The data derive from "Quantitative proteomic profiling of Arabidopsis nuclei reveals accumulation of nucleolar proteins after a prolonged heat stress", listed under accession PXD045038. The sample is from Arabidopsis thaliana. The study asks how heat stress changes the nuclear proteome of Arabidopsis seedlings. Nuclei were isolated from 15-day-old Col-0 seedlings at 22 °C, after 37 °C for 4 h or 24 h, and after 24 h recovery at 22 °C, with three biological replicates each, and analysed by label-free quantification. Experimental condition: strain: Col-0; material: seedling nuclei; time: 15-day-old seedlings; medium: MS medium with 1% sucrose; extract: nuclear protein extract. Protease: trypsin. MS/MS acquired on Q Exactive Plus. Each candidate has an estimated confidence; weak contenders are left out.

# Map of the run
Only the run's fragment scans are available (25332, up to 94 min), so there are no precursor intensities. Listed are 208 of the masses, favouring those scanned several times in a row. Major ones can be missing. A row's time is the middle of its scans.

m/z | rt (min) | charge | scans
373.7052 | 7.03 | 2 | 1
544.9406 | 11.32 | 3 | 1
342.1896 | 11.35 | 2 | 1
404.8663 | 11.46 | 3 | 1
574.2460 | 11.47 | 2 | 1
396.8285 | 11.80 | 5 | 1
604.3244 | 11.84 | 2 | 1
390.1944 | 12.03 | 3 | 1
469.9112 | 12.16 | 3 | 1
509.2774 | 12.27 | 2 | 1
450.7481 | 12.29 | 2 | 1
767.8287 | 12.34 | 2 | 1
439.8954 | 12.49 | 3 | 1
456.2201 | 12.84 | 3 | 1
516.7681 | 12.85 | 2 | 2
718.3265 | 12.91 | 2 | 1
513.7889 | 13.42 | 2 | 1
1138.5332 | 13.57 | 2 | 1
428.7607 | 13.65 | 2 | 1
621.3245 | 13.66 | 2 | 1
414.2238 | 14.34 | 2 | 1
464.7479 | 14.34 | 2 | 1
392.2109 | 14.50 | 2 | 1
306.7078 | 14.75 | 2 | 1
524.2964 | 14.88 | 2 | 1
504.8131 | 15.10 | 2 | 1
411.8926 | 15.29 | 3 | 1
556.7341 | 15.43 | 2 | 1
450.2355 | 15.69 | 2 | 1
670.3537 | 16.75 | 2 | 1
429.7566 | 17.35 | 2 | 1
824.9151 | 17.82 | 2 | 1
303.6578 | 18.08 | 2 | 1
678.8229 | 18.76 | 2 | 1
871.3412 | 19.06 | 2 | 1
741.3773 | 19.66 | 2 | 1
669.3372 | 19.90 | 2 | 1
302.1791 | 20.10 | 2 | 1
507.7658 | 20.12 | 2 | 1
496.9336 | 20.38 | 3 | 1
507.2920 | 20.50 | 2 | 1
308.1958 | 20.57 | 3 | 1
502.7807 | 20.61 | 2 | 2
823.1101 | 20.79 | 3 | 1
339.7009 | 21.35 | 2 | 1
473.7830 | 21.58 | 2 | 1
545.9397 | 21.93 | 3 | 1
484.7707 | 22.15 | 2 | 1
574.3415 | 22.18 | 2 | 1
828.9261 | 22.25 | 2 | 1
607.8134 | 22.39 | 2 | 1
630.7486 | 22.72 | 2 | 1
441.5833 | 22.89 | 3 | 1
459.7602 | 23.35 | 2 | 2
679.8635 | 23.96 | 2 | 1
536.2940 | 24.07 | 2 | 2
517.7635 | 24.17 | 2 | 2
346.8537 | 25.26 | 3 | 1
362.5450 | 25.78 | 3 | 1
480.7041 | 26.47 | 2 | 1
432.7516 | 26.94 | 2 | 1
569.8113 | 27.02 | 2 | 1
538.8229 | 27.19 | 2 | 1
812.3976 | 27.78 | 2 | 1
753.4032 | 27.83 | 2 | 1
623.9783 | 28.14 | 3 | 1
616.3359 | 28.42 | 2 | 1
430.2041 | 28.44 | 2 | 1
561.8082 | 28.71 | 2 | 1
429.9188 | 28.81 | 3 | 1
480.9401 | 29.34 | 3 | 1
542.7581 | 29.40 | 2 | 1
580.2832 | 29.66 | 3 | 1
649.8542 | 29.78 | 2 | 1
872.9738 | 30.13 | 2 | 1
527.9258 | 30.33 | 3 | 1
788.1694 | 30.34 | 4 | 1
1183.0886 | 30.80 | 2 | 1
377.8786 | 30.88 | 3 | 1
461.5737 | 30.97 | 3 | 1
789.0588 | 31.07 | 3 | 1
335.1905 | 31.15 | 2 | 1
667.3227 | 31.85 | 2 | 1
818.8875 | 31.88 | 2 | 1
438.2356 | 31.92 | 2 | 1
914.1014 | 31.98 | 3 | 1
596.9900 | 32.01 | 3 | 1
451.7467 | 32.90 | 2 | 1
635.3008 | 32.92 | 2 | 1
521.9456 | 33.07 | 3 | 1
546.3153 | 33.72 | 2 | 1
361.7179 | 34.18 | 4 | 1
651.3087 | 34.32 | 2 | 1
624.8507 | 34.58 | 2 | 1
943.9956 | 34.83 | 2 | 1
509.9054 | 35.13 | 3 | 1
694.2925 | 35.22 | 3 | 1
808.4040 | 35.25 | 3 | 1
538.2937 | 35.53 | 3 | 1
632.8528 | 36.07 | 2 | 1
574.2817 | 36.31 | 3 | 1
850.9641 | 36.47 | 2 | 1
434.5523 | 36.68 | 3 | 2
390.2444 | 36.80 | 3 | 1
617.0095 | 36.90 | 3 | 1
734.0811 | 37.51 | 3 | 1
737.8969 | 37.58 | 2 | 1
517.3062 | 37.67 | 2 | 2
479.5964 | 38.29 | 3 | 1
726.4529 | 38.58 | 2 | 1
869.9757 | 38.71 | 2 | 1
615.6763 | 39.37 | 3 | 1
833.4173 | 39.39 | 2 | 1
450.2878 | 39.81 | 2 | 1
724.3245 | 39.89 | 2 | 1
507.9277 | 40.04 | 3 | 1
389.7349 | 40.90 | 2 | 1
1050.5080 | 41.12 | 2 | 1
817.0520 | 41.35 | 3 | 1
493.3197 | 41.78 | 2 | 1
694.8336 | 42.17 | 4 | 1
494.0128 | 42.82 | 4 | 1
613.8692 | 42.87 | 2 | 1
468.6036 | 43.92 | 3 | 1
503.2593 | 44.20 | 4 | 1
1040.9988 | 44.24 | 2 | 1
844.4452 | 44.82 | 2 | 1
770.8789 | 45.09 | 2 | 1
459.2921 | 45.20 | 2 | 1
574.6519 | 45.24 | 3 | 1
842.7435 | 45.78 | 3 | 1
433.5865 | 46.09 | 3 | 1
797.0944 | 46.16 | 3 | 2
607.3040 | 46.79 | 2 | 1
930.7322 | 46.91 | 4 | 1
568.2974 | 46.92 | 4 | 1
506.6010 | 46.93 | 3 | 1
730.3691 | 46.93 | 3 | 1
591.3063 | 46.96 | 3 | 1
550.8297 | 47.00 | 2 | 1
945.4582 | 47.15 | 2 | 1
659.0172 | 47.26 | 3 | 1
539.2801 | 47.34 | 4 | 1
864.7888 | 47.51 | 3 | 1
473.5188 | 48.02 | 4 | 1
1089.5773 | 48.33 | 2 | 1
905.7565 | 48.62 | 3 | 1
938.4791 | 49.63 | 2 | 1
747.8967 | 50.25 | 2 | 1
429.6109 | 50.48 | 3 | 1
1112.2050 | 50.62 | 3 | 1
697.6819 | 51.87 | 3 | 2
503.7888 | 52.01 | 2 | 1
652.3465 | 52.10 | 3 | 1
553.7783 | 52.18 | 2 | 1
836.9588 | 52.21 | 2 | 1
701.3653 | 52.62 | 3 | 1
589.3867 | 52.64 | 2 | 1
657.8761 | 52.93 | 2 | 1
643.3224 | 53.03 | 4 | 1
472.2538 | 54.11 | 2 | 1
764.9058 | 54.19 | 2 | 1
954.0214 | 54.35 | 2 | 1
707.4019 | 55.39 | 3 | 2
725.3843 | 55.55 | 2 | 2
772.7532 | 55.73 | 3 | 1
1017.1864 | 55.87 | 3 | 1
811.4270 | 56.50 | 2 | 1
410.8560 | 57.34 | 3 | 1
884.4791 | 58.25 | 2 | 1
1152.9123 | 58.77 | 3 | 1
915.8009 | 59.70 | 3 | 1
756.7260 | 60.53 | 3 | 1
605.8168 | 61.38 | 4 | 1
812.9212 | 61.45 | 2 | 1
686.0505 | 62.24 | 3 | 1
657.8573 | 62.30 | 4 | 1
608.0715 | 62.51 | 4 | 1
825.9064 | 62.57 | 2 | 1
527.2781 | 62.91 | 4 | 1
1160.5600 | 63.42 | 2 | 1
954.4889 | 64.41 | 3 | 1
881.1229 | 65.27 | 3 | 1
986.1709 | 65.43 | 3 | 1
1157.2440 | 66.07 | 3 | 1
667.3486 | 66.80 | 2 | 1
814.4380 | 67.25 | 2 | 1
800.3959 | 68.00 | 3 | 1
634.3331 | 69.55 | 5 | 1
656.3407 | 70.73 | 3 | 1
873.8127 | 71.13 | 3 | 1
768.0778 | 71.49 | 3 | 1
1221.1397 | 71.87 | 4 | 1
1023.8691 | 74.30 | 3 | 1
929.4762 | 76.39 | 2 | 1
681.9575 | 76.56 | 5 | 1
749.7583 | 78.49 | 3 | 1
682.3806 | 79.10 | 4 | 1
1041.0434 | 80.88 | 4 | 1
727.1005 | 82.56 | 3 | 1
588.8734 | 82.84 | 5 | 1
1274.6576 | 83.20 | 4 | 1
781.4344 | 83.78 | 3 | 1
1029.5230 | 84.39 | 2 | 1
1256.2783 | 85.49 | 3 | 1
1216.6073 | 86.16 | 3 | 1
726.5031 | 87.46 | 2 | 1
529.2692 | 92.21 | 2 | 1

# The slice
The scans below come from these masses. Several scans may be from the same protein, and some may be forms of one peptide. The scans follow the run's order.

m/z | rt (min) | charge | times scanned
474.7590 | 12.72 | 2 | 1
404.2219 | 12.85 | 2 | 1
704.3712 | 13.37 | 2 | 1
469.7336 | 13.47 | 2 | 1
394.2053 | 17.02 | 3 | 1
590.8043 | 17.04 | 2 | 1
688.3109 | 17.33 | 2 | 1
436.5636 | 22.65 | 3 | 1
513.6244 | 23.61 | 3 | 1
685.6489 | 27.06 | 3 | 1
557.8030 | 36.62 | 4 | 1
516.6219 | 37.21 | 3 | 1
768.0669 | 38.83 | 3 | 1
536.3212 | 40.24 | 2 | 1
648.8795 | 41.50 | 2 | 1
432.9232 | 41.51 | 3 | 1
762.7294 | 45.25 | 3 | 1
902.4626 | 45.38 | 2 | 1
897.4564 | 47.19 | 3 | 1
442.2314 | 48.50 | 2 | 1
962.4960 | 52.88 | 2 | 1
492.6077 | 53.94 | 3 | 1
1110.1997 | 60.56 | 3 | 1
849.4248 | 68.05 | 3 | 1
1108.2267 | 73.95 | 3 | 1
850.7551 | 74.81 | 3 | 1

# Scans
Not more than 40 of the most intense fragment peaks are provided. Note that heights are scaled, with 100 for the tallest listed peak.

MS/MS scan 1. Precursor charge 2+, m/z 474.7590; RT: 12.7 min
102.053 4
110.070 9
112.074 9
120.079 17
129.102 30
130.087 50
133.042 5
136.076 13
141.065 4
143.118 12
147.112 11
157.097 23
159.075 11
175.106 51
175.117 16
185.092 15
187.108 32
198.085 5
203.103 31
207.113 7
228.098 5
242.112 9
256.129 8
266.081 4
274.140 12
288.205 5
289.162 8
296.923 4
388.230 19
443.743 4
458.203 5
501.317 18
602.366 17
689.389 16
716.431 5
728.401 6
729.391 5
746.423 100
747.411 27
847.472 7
Sequences that fit:
1) TTGSTLVNR, 99%
Fragment ions: y1 175.117, y2 289.162, y3 388.230, y4 501.317, y5 602.366, y6 689.389, y7 746.423, y8 847.472, b2 203.103, y7-18 728.401, y7-17 729.391, b2-18 185.092, b3-18 242.112, a2 175.106, internal TG-18 141.065, internal TG 159.075

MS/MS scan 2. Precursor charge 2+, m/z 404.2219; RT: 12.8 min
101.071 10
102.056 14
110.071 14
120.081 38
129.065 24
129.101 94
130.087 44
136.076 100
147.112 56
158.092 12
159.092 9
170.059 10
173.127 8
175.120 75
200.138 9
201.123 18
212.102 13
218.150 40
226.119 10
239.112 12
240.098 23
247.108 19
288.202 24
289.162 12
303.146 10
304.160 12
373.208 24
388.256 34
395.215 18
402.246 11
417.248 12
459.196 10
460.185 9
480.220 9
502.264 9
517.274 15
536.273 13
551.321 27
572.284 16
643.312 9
Sequences that fit:
1) QQYGLAK, 95%
Fragment ions: y1 147.112, y2 218.150, y4 388.256, y5 551.321, y1-18 129.101, y1-17 130.087, y2-18 200.138, y2-17 201.123, b2-18 239.112, b2-17 240.098, b4-18 459.196, b4-17 460.185, b5-18 572.284, b6-18 643.312, a1 101.071, parent-18^2 395.215, imm Y 136.076

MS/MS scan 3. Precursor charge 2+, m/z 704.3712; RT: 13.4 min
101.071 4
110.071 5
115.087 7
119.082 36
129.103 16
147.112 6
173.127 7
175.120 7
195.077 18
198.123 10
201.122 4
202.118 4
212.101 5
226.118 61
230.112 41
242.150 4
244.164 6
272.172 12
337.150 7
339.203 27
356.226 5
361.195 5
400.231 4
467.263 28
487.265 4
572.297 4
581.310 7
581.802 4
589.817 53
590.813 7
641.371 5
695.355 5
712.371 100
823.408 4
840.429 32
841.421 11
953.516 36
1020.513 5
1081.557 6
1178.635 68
Sequences that fit:
1) TQPQLQPQSQPR, 99%
Fragment ions: y1 175.120, y2 272.172, y3 400.231, y4 487.265, y6 712.371, y7 840.429, y8 953.516, y9 1081.557, y10 1178.635, y10^2 589.817, b2 230.112, y7-17 823.408, y10-17^2 581.310, b2-18 212.101, a2 202.118, parent-18^2 695.355, internal QP-28 198.123, internal QP 226.118, internal QL 242.150, internal PQL 339.203, internal QPQL 467.263, imm Q 101.071

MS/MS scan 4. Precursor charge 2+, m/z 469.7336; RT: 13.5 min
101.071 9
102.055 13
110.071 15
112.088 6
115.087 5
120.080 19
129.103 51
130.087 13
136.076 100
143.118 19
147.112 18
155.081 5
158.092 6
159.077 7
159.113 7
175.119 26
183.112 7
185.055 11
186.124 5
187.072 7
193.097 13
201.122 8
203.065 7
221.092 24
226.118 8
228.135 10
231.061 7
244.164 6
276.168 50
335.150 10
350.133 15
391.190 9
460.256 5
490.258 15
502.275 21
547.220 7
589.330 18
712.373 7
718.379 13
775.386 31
Sequences that fit:
1) YGEVVDTR, 99%
Fragment ions: y1 175.119, y2 276.168, y3 391.190, y4 490.258, y5 589.330, y6 718.379, y7 775.386, b2 221.092, b3 350.133, y1-17 158.092, a2 193.097, internal GE-28 159.077, internal GE 187.072, imm E 102.055, imm R-17 112.088, imm Y 136.076

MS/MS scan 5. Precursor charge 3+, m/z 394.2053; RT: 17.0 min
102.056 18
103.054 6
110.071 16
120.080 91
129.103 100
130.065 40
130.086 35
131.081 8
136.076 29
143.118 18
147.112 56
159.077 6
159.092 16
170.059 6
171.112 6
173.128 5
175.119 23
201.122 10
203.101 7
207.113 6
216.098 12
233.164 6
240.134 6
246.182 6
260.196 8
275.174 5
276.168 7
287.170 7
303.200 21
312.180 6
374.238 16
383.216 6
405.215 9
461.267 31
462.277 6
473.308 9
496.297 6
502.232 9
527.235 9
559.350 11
Sequences that fit:
1) FKEWESAGVK, 99%
Fragment ions: y1 147.112, y2 246.182, y3 303.200, y4 374.238, y5 461.267, b2 276.168, b3 405.215, y1-18 129.103, y1-17 130.086, internal SA-28 131.081, internal SA 159.077, internal SAG 216.098, imm E 102.056, imm F 120.080, imm W 159.092

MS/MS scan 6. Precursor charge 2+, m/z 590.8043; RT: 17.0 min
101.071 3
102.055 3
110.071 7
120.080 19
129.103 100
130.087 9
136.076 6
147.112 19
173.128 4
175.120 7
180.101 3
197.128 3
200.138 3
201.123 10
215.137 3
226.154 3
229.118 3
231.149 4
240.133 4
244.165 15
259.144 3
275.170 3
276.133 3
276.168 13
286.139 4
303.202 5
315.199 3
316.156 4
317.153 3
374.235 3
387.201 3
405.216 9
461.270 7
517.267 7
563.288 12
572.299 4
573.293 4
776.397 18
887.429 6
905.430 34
The same neutral mass as scan 5, in a different charge state and at about the same time. The peaks in common include that scan's b2, b3, y1, y3, y4 and y5.
Sequences that fit:
1) FKEWESAGVK, 99%
Fragment ions: y1 147.112, y3 303.202, y4 374.235, y5 461.270, y7 776.397, y8 905.430, y9^2 517.267, b2 276.168, b3 405.216, y1-18 129.103, y1-17 130.087, y6-18 572.299, y8-18 887.429, b2-17 259.144, b3-18 387.201, imm E 102.055, imm F 120.080

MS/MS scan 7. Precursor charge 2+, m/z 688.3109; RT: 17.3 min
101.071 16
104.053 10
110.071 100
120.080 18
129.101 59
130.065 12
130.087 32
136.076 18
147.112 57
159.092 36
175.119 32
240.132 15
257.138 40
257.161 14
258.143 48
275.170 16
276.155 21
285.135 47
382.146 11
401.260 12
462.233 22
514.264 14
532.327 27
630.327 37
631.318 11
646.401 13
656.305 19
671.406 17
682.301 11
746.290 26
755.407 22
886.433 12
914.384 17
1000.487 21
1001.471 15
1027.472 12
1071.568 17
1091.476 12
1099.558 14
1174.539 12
Sequences that fit:
1) HFDM[Oxidation]AQPAWEK, 99%
Fragment ions: y1 147.112, y2 276.155, y3 462.233, y5 630.327, y9 1091.476, b2 285.135, b6 746.290, b8 914.384, y1-18 129.101, y1-17 130.087, y2-18 258.143, b3-18 382.146, a2 257.138, parent-64^2 656.305, imm Q 101.071, imm M 104.053, imm H 110.071, imm F 120.080, imm W 159.092

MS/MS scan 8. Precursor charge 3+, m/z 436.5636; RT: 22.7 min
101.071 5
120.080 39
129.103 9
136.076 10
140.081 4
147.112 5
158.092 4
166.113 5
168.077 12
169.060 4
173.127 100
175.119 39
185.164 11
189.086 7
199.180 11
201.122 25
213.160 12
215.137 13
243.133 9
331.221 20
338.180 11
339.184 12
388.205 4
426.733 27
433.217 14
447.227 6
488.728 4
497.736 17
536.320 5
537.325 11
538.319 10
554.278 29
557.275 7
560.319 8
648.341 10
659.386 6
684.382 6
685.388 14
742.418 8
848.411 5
Sequences that fit:
1) SLIESGFGADRR, 90%
Fragment ions: y1 175.119, y2 331.221, y2^2 166.113, y8^2 433.217, y9^2 497.736, y10^2 554.278, b2 201.122, y1-17 158.092, y5-17 557.275, y8-17 848.411, y9-18^2 488.728, a2 173.127, internal IE-28 215.137, internal IE 243.133, imm F 120.080

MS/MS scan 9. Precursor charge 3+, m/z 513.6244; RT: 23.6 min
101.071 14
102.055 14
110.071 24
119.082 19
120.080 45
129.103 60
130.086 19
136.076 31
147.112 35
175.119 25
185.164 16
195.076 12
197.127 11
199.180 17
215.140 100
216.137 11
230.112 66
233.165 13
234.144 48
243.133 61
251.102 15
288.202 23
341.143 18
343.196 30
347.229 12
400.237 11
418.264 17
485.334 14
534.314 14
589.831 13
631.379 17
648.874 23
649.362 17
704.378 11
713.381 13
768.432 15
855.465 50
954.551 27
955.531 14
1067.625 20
Sequences that fit:
1) IETQLVSHNVALSK, 99%
Fragment ions: y1 147.112, y2 234.144, y3 347.229, y4 418.264, y6 631.379, y7 768.432, y8 855.465, y9 954.551, y10 1067.625, y10^2 534.314, y12^2 648.874, y13^2 713.381, b2 243.133, y1-18 129.103, y1-17 130.086, y2-18 216.137, y11-17^2 589.831, y13-18^2 704.378, a2 215.140, internal TQ 230.112, internal TQL 343.196, imm Q 101.071, imm E 102.055, imm H 110.071

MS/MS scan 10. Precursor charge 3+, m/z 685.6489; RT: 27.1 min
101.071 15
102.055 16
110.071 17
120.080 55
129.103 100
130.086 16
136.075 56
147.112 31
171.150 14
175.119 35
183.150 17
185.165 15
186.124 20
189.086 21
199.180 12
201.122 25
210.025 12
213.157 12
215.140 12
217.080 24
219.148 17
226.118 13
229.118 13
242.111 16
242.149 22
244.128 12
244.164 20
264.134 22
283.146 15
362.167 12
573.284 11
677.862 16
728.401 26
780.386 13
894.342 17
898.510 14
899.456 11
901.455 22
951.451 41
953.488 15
Sequences that fit:
1) SETKM[Oxidation]EDGPIGGEFEDVAK, 60%
Fragment ions: y1 147.112, y9 951.451, b2 217.080, b8 894.342, y1-18 129.103, y1-17 130.086, y2-17 201.122, a2 189.086, imm E 102.055, imm F 120.080

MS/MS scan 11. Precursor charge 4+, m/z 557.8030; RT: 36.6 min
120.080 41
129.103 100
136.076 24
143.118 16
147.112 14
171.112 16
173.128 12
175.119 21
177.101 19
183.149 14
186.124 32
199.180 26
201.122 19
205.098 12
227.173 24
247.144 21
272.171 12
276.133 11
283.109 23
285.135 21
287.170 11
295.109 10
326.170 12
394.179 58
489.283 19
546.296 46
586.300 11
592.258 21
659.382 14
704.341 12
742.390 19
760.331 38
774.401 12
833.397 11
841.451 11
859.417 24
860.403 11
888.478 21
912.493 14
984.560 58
Sequences that fit:
1) FHGYSPAVVTGKPIDLGGSLGR, 90%
Fragment ions: y1 175.119, y5 489.283, y6 546.296, y7 659.382, y8 774.401, y10 984.560, b2 285.135, b5 592.258, b7 760.331, b8 859.417, internal TGK 287.170, internal PID 326.170, imm F 120.080, imm Y 136.076

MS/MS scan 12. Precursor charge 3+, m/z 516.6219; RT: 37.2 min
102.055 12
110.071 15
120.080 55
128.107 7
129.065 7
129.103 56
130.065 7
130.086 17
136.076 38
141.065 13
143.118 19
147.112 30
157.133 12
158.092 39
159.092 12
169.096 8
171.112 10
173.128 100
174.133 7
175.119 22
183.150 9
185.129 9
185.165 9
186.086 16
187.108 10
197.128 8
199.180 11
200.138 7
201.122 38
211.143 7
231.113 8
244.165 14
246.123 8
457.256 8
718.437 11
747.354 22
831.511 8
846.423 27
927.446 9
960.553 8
Sequences that fit:
1) SIAGSTAEILC[Carbamidomethyl]GLKK, 90%
Fragment ions: y1 147.112, y7 831.511, y8 960.553, b2 201.122, y1-18 129.103, y1-17 130.086, a2 173.128, a3 244.165, imm E 102.055, a2+i 174.133

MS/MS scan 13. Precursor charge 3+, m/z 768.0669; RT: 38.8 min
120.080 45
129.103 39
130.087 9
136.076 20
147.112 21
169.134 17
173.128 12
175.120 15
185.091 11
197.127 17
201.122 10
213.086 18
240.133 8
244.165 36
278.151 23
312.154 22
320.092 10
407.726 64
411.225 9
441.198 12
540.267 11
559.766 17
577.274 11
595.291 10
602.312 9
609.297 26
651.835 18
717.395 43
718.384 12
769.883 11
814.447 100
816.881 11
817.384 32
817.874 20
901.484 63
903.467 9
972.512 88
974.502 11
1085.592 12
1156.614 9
Sequences that fit:
1) VPDVEKPSFM[Oxidation]AIASPPSLASSR, 99%
Fragment ions: y1 175.120, y7 717.395, y8 814.447, y8^2 407.726, y9 901.484, y10 972.512, y11 1085.592, y12 1156.614, b2 197.127, b3 312.154, b4 411.225, b5 540.267, b11^2 609.297, a2 169.134, internal SL-28 173.128, internal PS 185.091, internal SL 201.122, internal PD 213.086, internal PDVE 441.198, imm F 120.080

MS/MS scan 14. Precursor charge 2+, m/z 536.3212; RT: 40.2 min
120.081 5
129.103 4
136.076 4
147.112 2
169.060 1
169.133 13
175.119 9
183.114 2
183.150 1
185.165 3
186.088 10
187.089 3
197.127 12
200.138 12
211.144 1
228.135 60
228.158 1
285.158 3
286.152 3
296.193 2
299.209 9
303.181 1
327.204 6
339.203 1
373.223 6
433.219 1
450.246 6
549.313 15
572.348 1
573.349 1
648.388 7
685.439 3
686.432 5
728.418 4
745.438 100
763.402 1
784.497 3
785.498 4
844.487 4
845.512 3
Sequences that fit:
1) GGIVPVVFQR, 99%
Fragment ions: y1 175.119, y2 303.181, y3 450.246, y4 549.313, y5 648.388, y6 745.438, y6^2 373.223, b3 228.135, b4 327.204, y2-17 286.152, y3-17 433.219, y6-17 728.418, a3 200.138, a4 299.209, internal VP-28 169.133, internal VP 197.127, imm F 120.081

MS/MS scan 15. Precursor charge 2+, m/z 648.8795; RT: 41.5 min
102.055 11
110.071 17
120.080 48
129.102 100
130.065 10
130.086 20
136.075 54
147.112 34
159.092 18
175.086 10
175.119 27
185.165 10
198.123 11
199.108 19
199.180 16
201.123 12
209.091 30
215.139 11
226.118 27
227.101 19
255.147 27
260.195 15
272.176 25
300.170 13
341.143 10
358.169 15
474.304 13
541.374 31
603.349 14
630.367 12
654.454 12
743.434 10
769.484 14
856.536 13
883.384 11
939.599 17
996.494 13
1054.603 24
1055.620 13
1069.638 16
Sequences that fit:
1) NKDGIDIPALLK, 99%
Fragment ions: y1 147.112, y2 260.195, y5 541.374, y6 654.454, y7 769.484, y9 939.599, y10 1054.603, b3 358.169, y1-18 129.102, y1-17 130.086, b2-17 226.118, b3-17 341.143

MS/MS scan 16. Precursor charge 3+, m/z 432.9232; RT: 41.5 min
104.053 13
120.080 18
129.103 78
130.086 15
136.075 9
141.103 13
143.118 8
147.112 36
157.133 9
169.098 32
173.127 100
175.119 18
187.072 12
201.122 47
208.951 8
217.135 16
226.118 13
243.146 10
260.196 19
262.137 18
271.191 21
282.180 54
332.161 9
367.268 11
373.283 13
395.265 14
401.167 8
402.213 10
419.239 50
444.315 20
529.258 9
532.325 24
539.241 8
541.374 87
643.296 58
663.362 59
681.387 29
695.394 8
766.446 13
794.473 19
Same neutral mass as scan 15, at another charge and at about the same time. The peaks in common include that scan's y1, y2 and y5.
Sequences that fit:
1) NKDGIDIPALLK, 99%
Fragment ions: y1 147.112, y2 260.196, y3 373.283, y4 444.315, y5 541.374, y5^2 271.191, b2 243.146, b6 643.296, y1-18 129.103, y1-17 130.086, b2-17 226.118, internal IPA 282.180, internal IPAL 395.265, internal DGID 401.167

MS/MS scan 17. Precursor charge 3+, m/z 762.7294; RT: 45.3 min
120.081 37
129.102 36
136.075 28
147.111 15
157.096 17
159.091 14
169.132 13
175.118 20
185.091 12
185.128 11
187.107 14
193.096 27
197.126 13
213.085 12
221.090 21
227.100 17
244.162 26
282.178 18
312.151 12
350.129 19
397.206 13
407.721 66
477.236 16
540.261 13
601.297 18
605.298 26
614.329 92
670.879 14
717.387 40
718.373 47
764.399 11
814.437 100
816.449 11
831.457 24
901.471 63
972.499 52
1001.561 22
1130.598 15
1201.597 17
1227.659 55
Compared with scan 13, the neutral mass is about 16.01 Da lighter. The peaks in common include that scan's b3, b5, y1, y7, y8, y8^2, y9 and y10. Shifted by that mass, divided by the ion's charge: scan 13's b11^2 to 601.297.
Sequences that fit:
1) VPDVEKPSFMAIASPPSLASSR, 90%
Fragment ions: y1 175.118, y7 717.387, y8 814.437, y8^2 407.721, y9 901.471, y10 972.499, b2 197.126, b3 312.151, b5 540.261, b11 1201.597, b11^2 601.297, a2 169.132, internal PS-28 157.096, internal PS 185.091, internal AI 185.128, internal PD 213.085, imm F 120.081

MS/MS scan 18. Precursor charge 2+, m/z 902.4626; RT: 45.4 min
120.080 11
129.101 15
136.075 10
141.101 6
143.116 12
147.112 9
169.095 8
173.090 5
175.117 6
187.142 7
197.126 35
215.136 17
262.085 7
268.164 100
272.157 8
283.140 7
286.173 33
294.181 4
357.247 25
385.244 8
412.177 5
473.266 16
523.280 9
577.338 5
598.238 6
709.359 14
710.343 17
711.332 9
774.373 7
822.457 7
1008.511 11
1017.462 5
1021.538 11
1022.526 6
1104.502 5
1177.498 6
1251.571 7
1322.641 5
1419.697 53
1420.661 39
Sequences that fit:
1) ITAVPANEGEIWGATFK, 90%
Fragment ions: y1 147.112, y2 294.181, y5 523.280, y6 709.359, y7 822.457, y9 1008.511, y11 1251.571, y12 1322.641, y13 1419.697, y13^2 710.343, b2 215.136, b3 286.173, b4 385.244, y1-18 129.101, b2-18 197.126, b3-18 268.164, a2 187.142, a4 357.247, internal PA-28 141.101, internal PA 169.095, internal TA 173.090, internal TAV 272.157, internal PAN 283.140, internal PANE 412.177, imm F 120.080

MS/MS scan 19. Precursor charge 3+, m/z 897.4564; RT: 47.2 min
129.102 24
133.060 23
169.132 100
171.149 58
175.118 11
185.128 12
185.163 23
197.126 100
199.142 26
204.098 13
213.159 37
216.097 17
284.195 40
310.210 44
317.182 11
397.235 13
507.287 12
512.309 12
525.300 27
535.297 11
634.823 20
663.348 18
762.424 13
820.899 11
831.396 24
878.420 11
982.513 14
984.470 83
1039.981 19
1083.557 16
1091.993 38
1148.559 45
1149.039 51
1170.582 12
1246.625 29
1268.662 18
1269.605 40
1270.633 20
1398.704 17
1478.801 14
Sequences that fit:
1) VVPVLSQPDDGWKGETGYVQAAFAR, 99%
Fragment ions: y1 175.118, y5 535.297, y6 663.348, y7 762.424, y9 982.513, y10 1083.557, y12 1269.605, y15^2 820.899, y16^2 878.420, y18^2 984.470, y20^2 1091.993, y21^2 1148.559, y23^2 1246.625, b2 199.142, y19-17^2 1039.981, a2 171.149, internal PVL 310.210, internal PVLSQ 525.300

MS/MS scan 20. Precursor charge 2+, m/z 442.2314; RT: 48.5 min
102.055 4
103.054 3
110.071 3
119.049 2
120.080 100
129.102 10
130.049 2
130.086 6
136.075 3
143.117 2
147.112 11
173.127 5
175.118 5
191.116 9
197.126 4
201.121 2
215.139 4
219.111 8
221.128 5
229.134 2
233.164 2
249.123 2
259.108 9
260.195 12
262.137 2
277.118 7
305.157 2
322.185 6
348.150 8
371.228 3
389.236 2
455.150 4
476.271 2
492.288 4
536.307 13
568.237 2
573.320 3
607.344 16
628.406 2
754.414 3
Sequences that fit:
1) EFFAELK, 95%
2) EFAFELK, 5%
Fragment ions (top candidate): y1 147.112, y2 260.195, y3 389.236, y5 607.344, y6 754.414, b2 277.118, y1-18 129.102, y1-17 130.086, y3-18 371.228, b2-18 259.108, a1 102.055, a2 249.123, internal FA-28 191.116, internal FA 219.111, imm F 120.080

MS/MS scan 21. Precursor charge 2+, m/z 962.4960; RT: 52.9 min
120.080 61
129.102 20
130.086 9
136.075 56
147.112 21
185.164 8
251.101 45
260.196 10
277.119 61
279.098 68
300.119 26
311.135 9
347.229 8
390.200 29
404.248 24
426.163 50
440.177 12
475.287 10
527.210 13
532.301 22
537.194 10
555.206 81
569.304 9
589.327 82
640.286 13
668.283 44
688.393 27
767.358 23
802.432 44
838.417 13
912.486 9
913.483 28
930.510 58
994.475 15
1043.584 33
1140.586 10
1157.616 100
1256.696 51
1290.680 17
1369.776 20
Sequences that fit:
1) DYFELVNIQNVGGAGSIK, 99%
Fragment ions: y1 147.112, y2 260.196, y3 347.229, y4 404.248, y5 475.287, y6 532.301, y7 589.327, y8 688.393, y9 802.432, y10 930.510, y11 1043.584, y12 1157.616, y13 1256.696, y14 1369.776, b2 279.098, b3 426.163, b4 555.206, b5 668.283, b6 767.358, b8 994.475, y1-18 129.102, y1-17 130.086, y10-18 912.486, y10-17 913.483, y12-17 1140.586, b4-18 537.194, a2 251.101, a4 527.210, internal FE 277.119, internal YF 311.135, internal FEL 390.200, internal YFE 440.177, imm F 120.080, imm Y 136.075

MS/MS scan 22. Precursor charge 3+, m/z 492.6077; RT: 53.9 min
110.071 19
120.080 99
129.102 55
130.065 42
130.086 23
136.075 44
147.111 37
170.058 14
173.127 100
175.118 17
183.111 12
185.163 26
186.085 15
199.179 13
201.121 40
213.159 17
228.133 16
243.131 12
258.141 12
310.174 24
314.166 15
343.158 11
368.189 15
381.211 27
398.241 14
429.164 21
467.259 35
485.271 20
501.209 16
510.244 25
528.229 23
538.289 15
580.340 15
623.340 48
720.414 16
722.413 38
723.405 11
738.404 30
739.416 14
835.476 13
Sequences that fit:
1) NANEVLLVIEAYK, 99%
Fragment ions: y1 147.111, y2 310.174, y3 381.211, y4 510.244, y5 623.340, y6 722.413, y7 835.476, b2 186.085, b4 429.164, b5 528.229, y1-18 129.102, y1-17 130.086, y10-17^2 580.340, parent^2 738.404, internal IEA 314.166, internal NEV 343.158, imm Y 136.075

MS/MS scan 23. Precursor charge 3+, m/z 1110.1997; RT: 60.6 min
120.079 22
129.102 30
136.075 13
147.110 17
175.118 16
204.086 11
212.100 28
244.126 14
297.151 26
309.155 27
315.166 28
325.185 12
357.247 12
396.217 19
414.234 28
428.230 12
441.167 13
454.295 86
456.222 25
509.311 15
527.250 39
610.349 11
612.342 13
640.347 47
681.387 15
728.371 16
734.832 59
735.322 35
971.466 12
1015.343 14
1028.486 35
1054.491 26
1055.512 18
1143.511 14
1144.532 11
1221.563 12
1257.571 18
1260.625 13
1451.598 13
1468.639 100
Sequences that fit:
1) GASVVITATNFC[Carbamidomethyl]PPNFALPNNN[Deamidated]GGWC[Carbamidomethyl]NPPLK, 90%
Fragment ions: y1 147.110, y3 357.247, y4 454.295, y6 728.371, y8 971.466, y9 1028.486, y10 1143.511, y11 1257.571, y13 1468.639, y13^2 734.832, y19^2 1054.491, b4 315.166, b5 414.234, b12 1221.563, y1-18 129.102, y13-17 1451.598, b4-18 297.151, b5-18 396.217, b6-18 509.311, b7-18 610.349, b8-18 681.387, internal PN 212.100, internal PPN 309.155, internal LPN 325.185, internal PNNN[Deamidated] 441.167, internal PPNF 456.222, imm F 120.079

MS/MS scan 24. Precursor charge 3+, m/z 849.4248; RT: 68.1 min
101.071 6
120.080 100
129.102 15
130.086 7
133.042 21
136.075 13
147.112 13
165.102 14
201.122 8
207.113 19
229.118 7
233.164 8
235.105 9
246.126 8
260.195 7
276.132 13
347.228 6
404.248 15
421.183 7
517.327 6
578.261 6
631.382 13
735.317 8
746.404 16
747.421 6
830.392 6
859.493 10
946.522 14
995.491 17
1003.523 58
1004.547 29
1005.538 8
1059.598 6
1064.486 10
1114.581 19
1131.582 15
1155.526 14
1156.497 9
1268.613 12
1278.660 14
Sequences that fit:
1) SFGAKDEIFC[Carbamidomethyl]LFQGSLDNLGSLK, 99%
Fragment ions: y1 147.112, y2 260.195, y3 347.228, y4 404.248, y5 517.327, y6 631.382, y7 746.404, y8 859.493, y9 946.522, y10 1003.523, y11 1131.582, y12 1278.660, b2 235.105, b7 735.317, b9 995.491, b10 1155.526, b10^2 578.261, b11 1268.613, y1-18 129.102, y1-17 130.086, y11-17 1114.581, b8-18 830.392, a2 207.113, internal SL 201.122, internal LD 229.118, internal FQ 276.132, imm Q 101.071, imm F 120.080, imm C(cam) 133.042

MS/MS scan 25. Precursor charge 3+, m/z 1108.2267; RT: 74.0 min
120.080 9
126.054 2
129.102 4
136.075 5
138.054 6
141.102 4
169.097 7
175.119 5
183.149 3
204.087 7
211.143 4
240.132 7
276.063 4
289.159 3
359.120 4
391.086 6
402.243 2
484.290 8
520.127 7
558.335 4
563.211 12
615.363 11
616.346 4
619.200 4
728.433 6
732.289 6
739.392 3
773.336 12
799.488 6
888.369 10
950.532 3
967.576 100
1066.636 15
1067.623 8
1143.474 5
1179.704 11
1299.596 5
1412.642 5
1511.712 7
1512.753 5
Sequences that fit:
1) GFDGADPIDPNSILVEDC[Carbamidomethyl]DILVPAALGGVINR, 99%
Fragment ions: y1 175.119, y2 289.159, y3 402.243, y5 558.335, y6 615.363, y7 728.433, y8 799.488, y10 967.576, y10^2 484.290, y11 1066.636, y12 1179.704, b6 563.211, b8 773.336, b9 888.369, b13 1299.596, b14 1412.642, b15 1511.712, y10-17 950.532, internal PA-28 141.102, internal PA 169.097, internal PI-28 183.149, internal PI 211.143, internal PAA 240.132, internal DC[Carbamidomethyl] 276.063, internal DGAD 359.120, imm F 120.080

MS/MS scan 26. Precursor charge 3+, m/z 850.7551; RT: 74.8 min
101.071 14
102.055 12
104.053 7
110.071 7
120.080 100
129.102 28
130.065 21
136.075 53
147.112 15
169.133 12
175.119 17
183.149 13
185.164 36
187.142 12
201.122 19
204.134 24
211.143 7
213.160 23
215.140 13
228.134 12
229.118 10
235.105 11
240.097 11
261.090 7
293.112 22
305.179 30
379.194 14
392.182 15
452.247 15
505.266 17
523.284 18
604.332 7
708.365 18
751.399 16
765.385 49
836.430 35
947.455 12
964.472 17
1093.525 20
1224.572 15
Sequences that fit:
1) VLYEVFPMSFLMEQAGGQAFTGK, 99%
Fragment ions: y1 147.112, y2 204.134, y3 305.179, y4 452.247, y5 523.284, y7 708.365, y8 765.385, y9 836.430, y10 964.472, y11 1093.525, y12 1224.572, b2 213.160, b4 505.266, b5 604.332, b6 751.399, y1-18 129.102, y10-17 947.455, a2 185.164, internal EV-28 201.122, internal EV 229.118, internal SF 235.105, internal ME 261.090, internal YE 293.112, internal YEV 392.182, imm Q 101.071, imm E 102.055, imm M 104.053, imm F 120.080, imm Y 136.075

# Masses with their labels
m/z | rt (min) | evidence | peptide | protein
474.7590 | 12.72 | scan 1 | TTGSTLVNR | hypothetical protein (A0A178UAU4)
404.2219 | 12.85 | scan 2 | QQYGLAK | hypothetical protein (A0A178UAU4)
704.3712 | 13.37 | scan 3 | TQPQLQPQSQPR | At1g08160
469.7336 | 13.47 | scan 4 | YGEVVDTR | RBG3
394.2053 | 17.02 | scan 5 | FKEWESAGVK | FNRL
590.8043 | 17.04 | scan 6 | FKEWESAGVK | FNRL
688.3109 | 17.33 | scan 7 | HFDM[Oxidation]AQPAWEK | EXPA11
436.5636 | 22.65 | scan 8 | SLIESGFGADRR | FNRL
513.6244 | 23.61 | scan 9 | IETQLVSHNVALSK | At1g08160
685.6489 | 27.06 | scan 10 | SETKM[Oxidation]EDGPIGGEFEDVAK (uncertain) | RBG3, if the peptide is right
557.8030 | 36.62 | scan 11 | FHGYSPAVVTGKPIDLGGSLGR | GDH1
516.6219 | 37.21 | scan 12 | SIAGSTAEILC[Carbamidomethyl]GLKK | FNRL
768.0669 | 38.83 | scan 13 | VPDVEKPSFM[Oxidation]AIASPPSLASSR | FNRL
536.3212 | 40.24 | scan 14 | GGIVPVVFQR | EXPA11
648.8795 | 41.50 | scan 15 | NKDGIDIPALLK | GDH1
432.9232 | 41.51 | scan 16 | NKDGIDIPALLK | GDH1
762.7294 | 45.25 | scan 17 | VPDVEKPSFMAIASPPSLASSR | FNRL
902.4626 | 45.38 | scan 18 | ITAVPANEGEIWGATFK | hypothetical protein (A0A178UAU4)
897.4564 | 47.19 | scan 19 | VVPVLSQPDDGWKGETGYVQAAFAR | FNRL
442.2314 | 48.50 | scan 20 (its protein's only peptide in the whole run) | EFFAELK | At2g18940 (rests on one peptide)
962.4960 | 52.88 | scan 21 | DYFELVNIQNVGGAGSIK | EXPA11
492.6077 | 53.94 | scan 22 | NANEVLLVIEAYK | hypothetical protein (A0A178UAU4)
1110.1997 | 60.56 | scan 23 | GASVVITATNFC[Carbamidomethyl]PPNFALPNNN[Deamidated]GGWC[Carbamidomethyl]NPPLK | EXPA11
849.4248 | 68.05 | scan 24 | SFGAKDEIFC[Carbamidomethyl]LFQGSLDNLGSLK | hypothetical protein (A0A178UAU4)
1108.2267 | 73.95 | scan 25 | GFDGADPIDPNSILVEDC[Carbamidomethyl]DILVPAALGGVINR | GDH1
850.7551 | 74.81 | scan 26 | VLYEVFPMSFLMEQAGGQAFTGK | CYFBP

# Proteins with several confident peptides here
- Scans 1, 2, 18, 22 and 24: 5 peptides of hypothetical protein (At5g19140, A0A178UAU4). These scans cover residues 28-36, 69-111 and 209-225 of its 234 residues.
- Scans 3 and 9: 2 peptides of Uncharacterized protein At1g08160 (At1g08160, Q8VZ13). These scans cover residues 14-25 and 141-154 of its 221 residues.
- Scans 5, 6, 8, 12, 13, 17 and 19: 5 peptides of F9L1.8 protein (FNRL, Q9XI55). These scans cover residues 101-122, 131-145, 187-198 and 219-253 of its 295 residues.
- Scans 7, 14, 21 and 23: 4 peptides of Expansin-A11 (EXPA11, Q9LNU3). These scans cover residues 95-136, 142-151 and 168-185 of its 252 residues.
- Scans 11, 15, 16 and 25: 3 peptides of Glutamate dehydrogenase 1 (GDH1, Q43314). These scans cover residues 160-181, 244-255 and 265-296 of its 411 residues.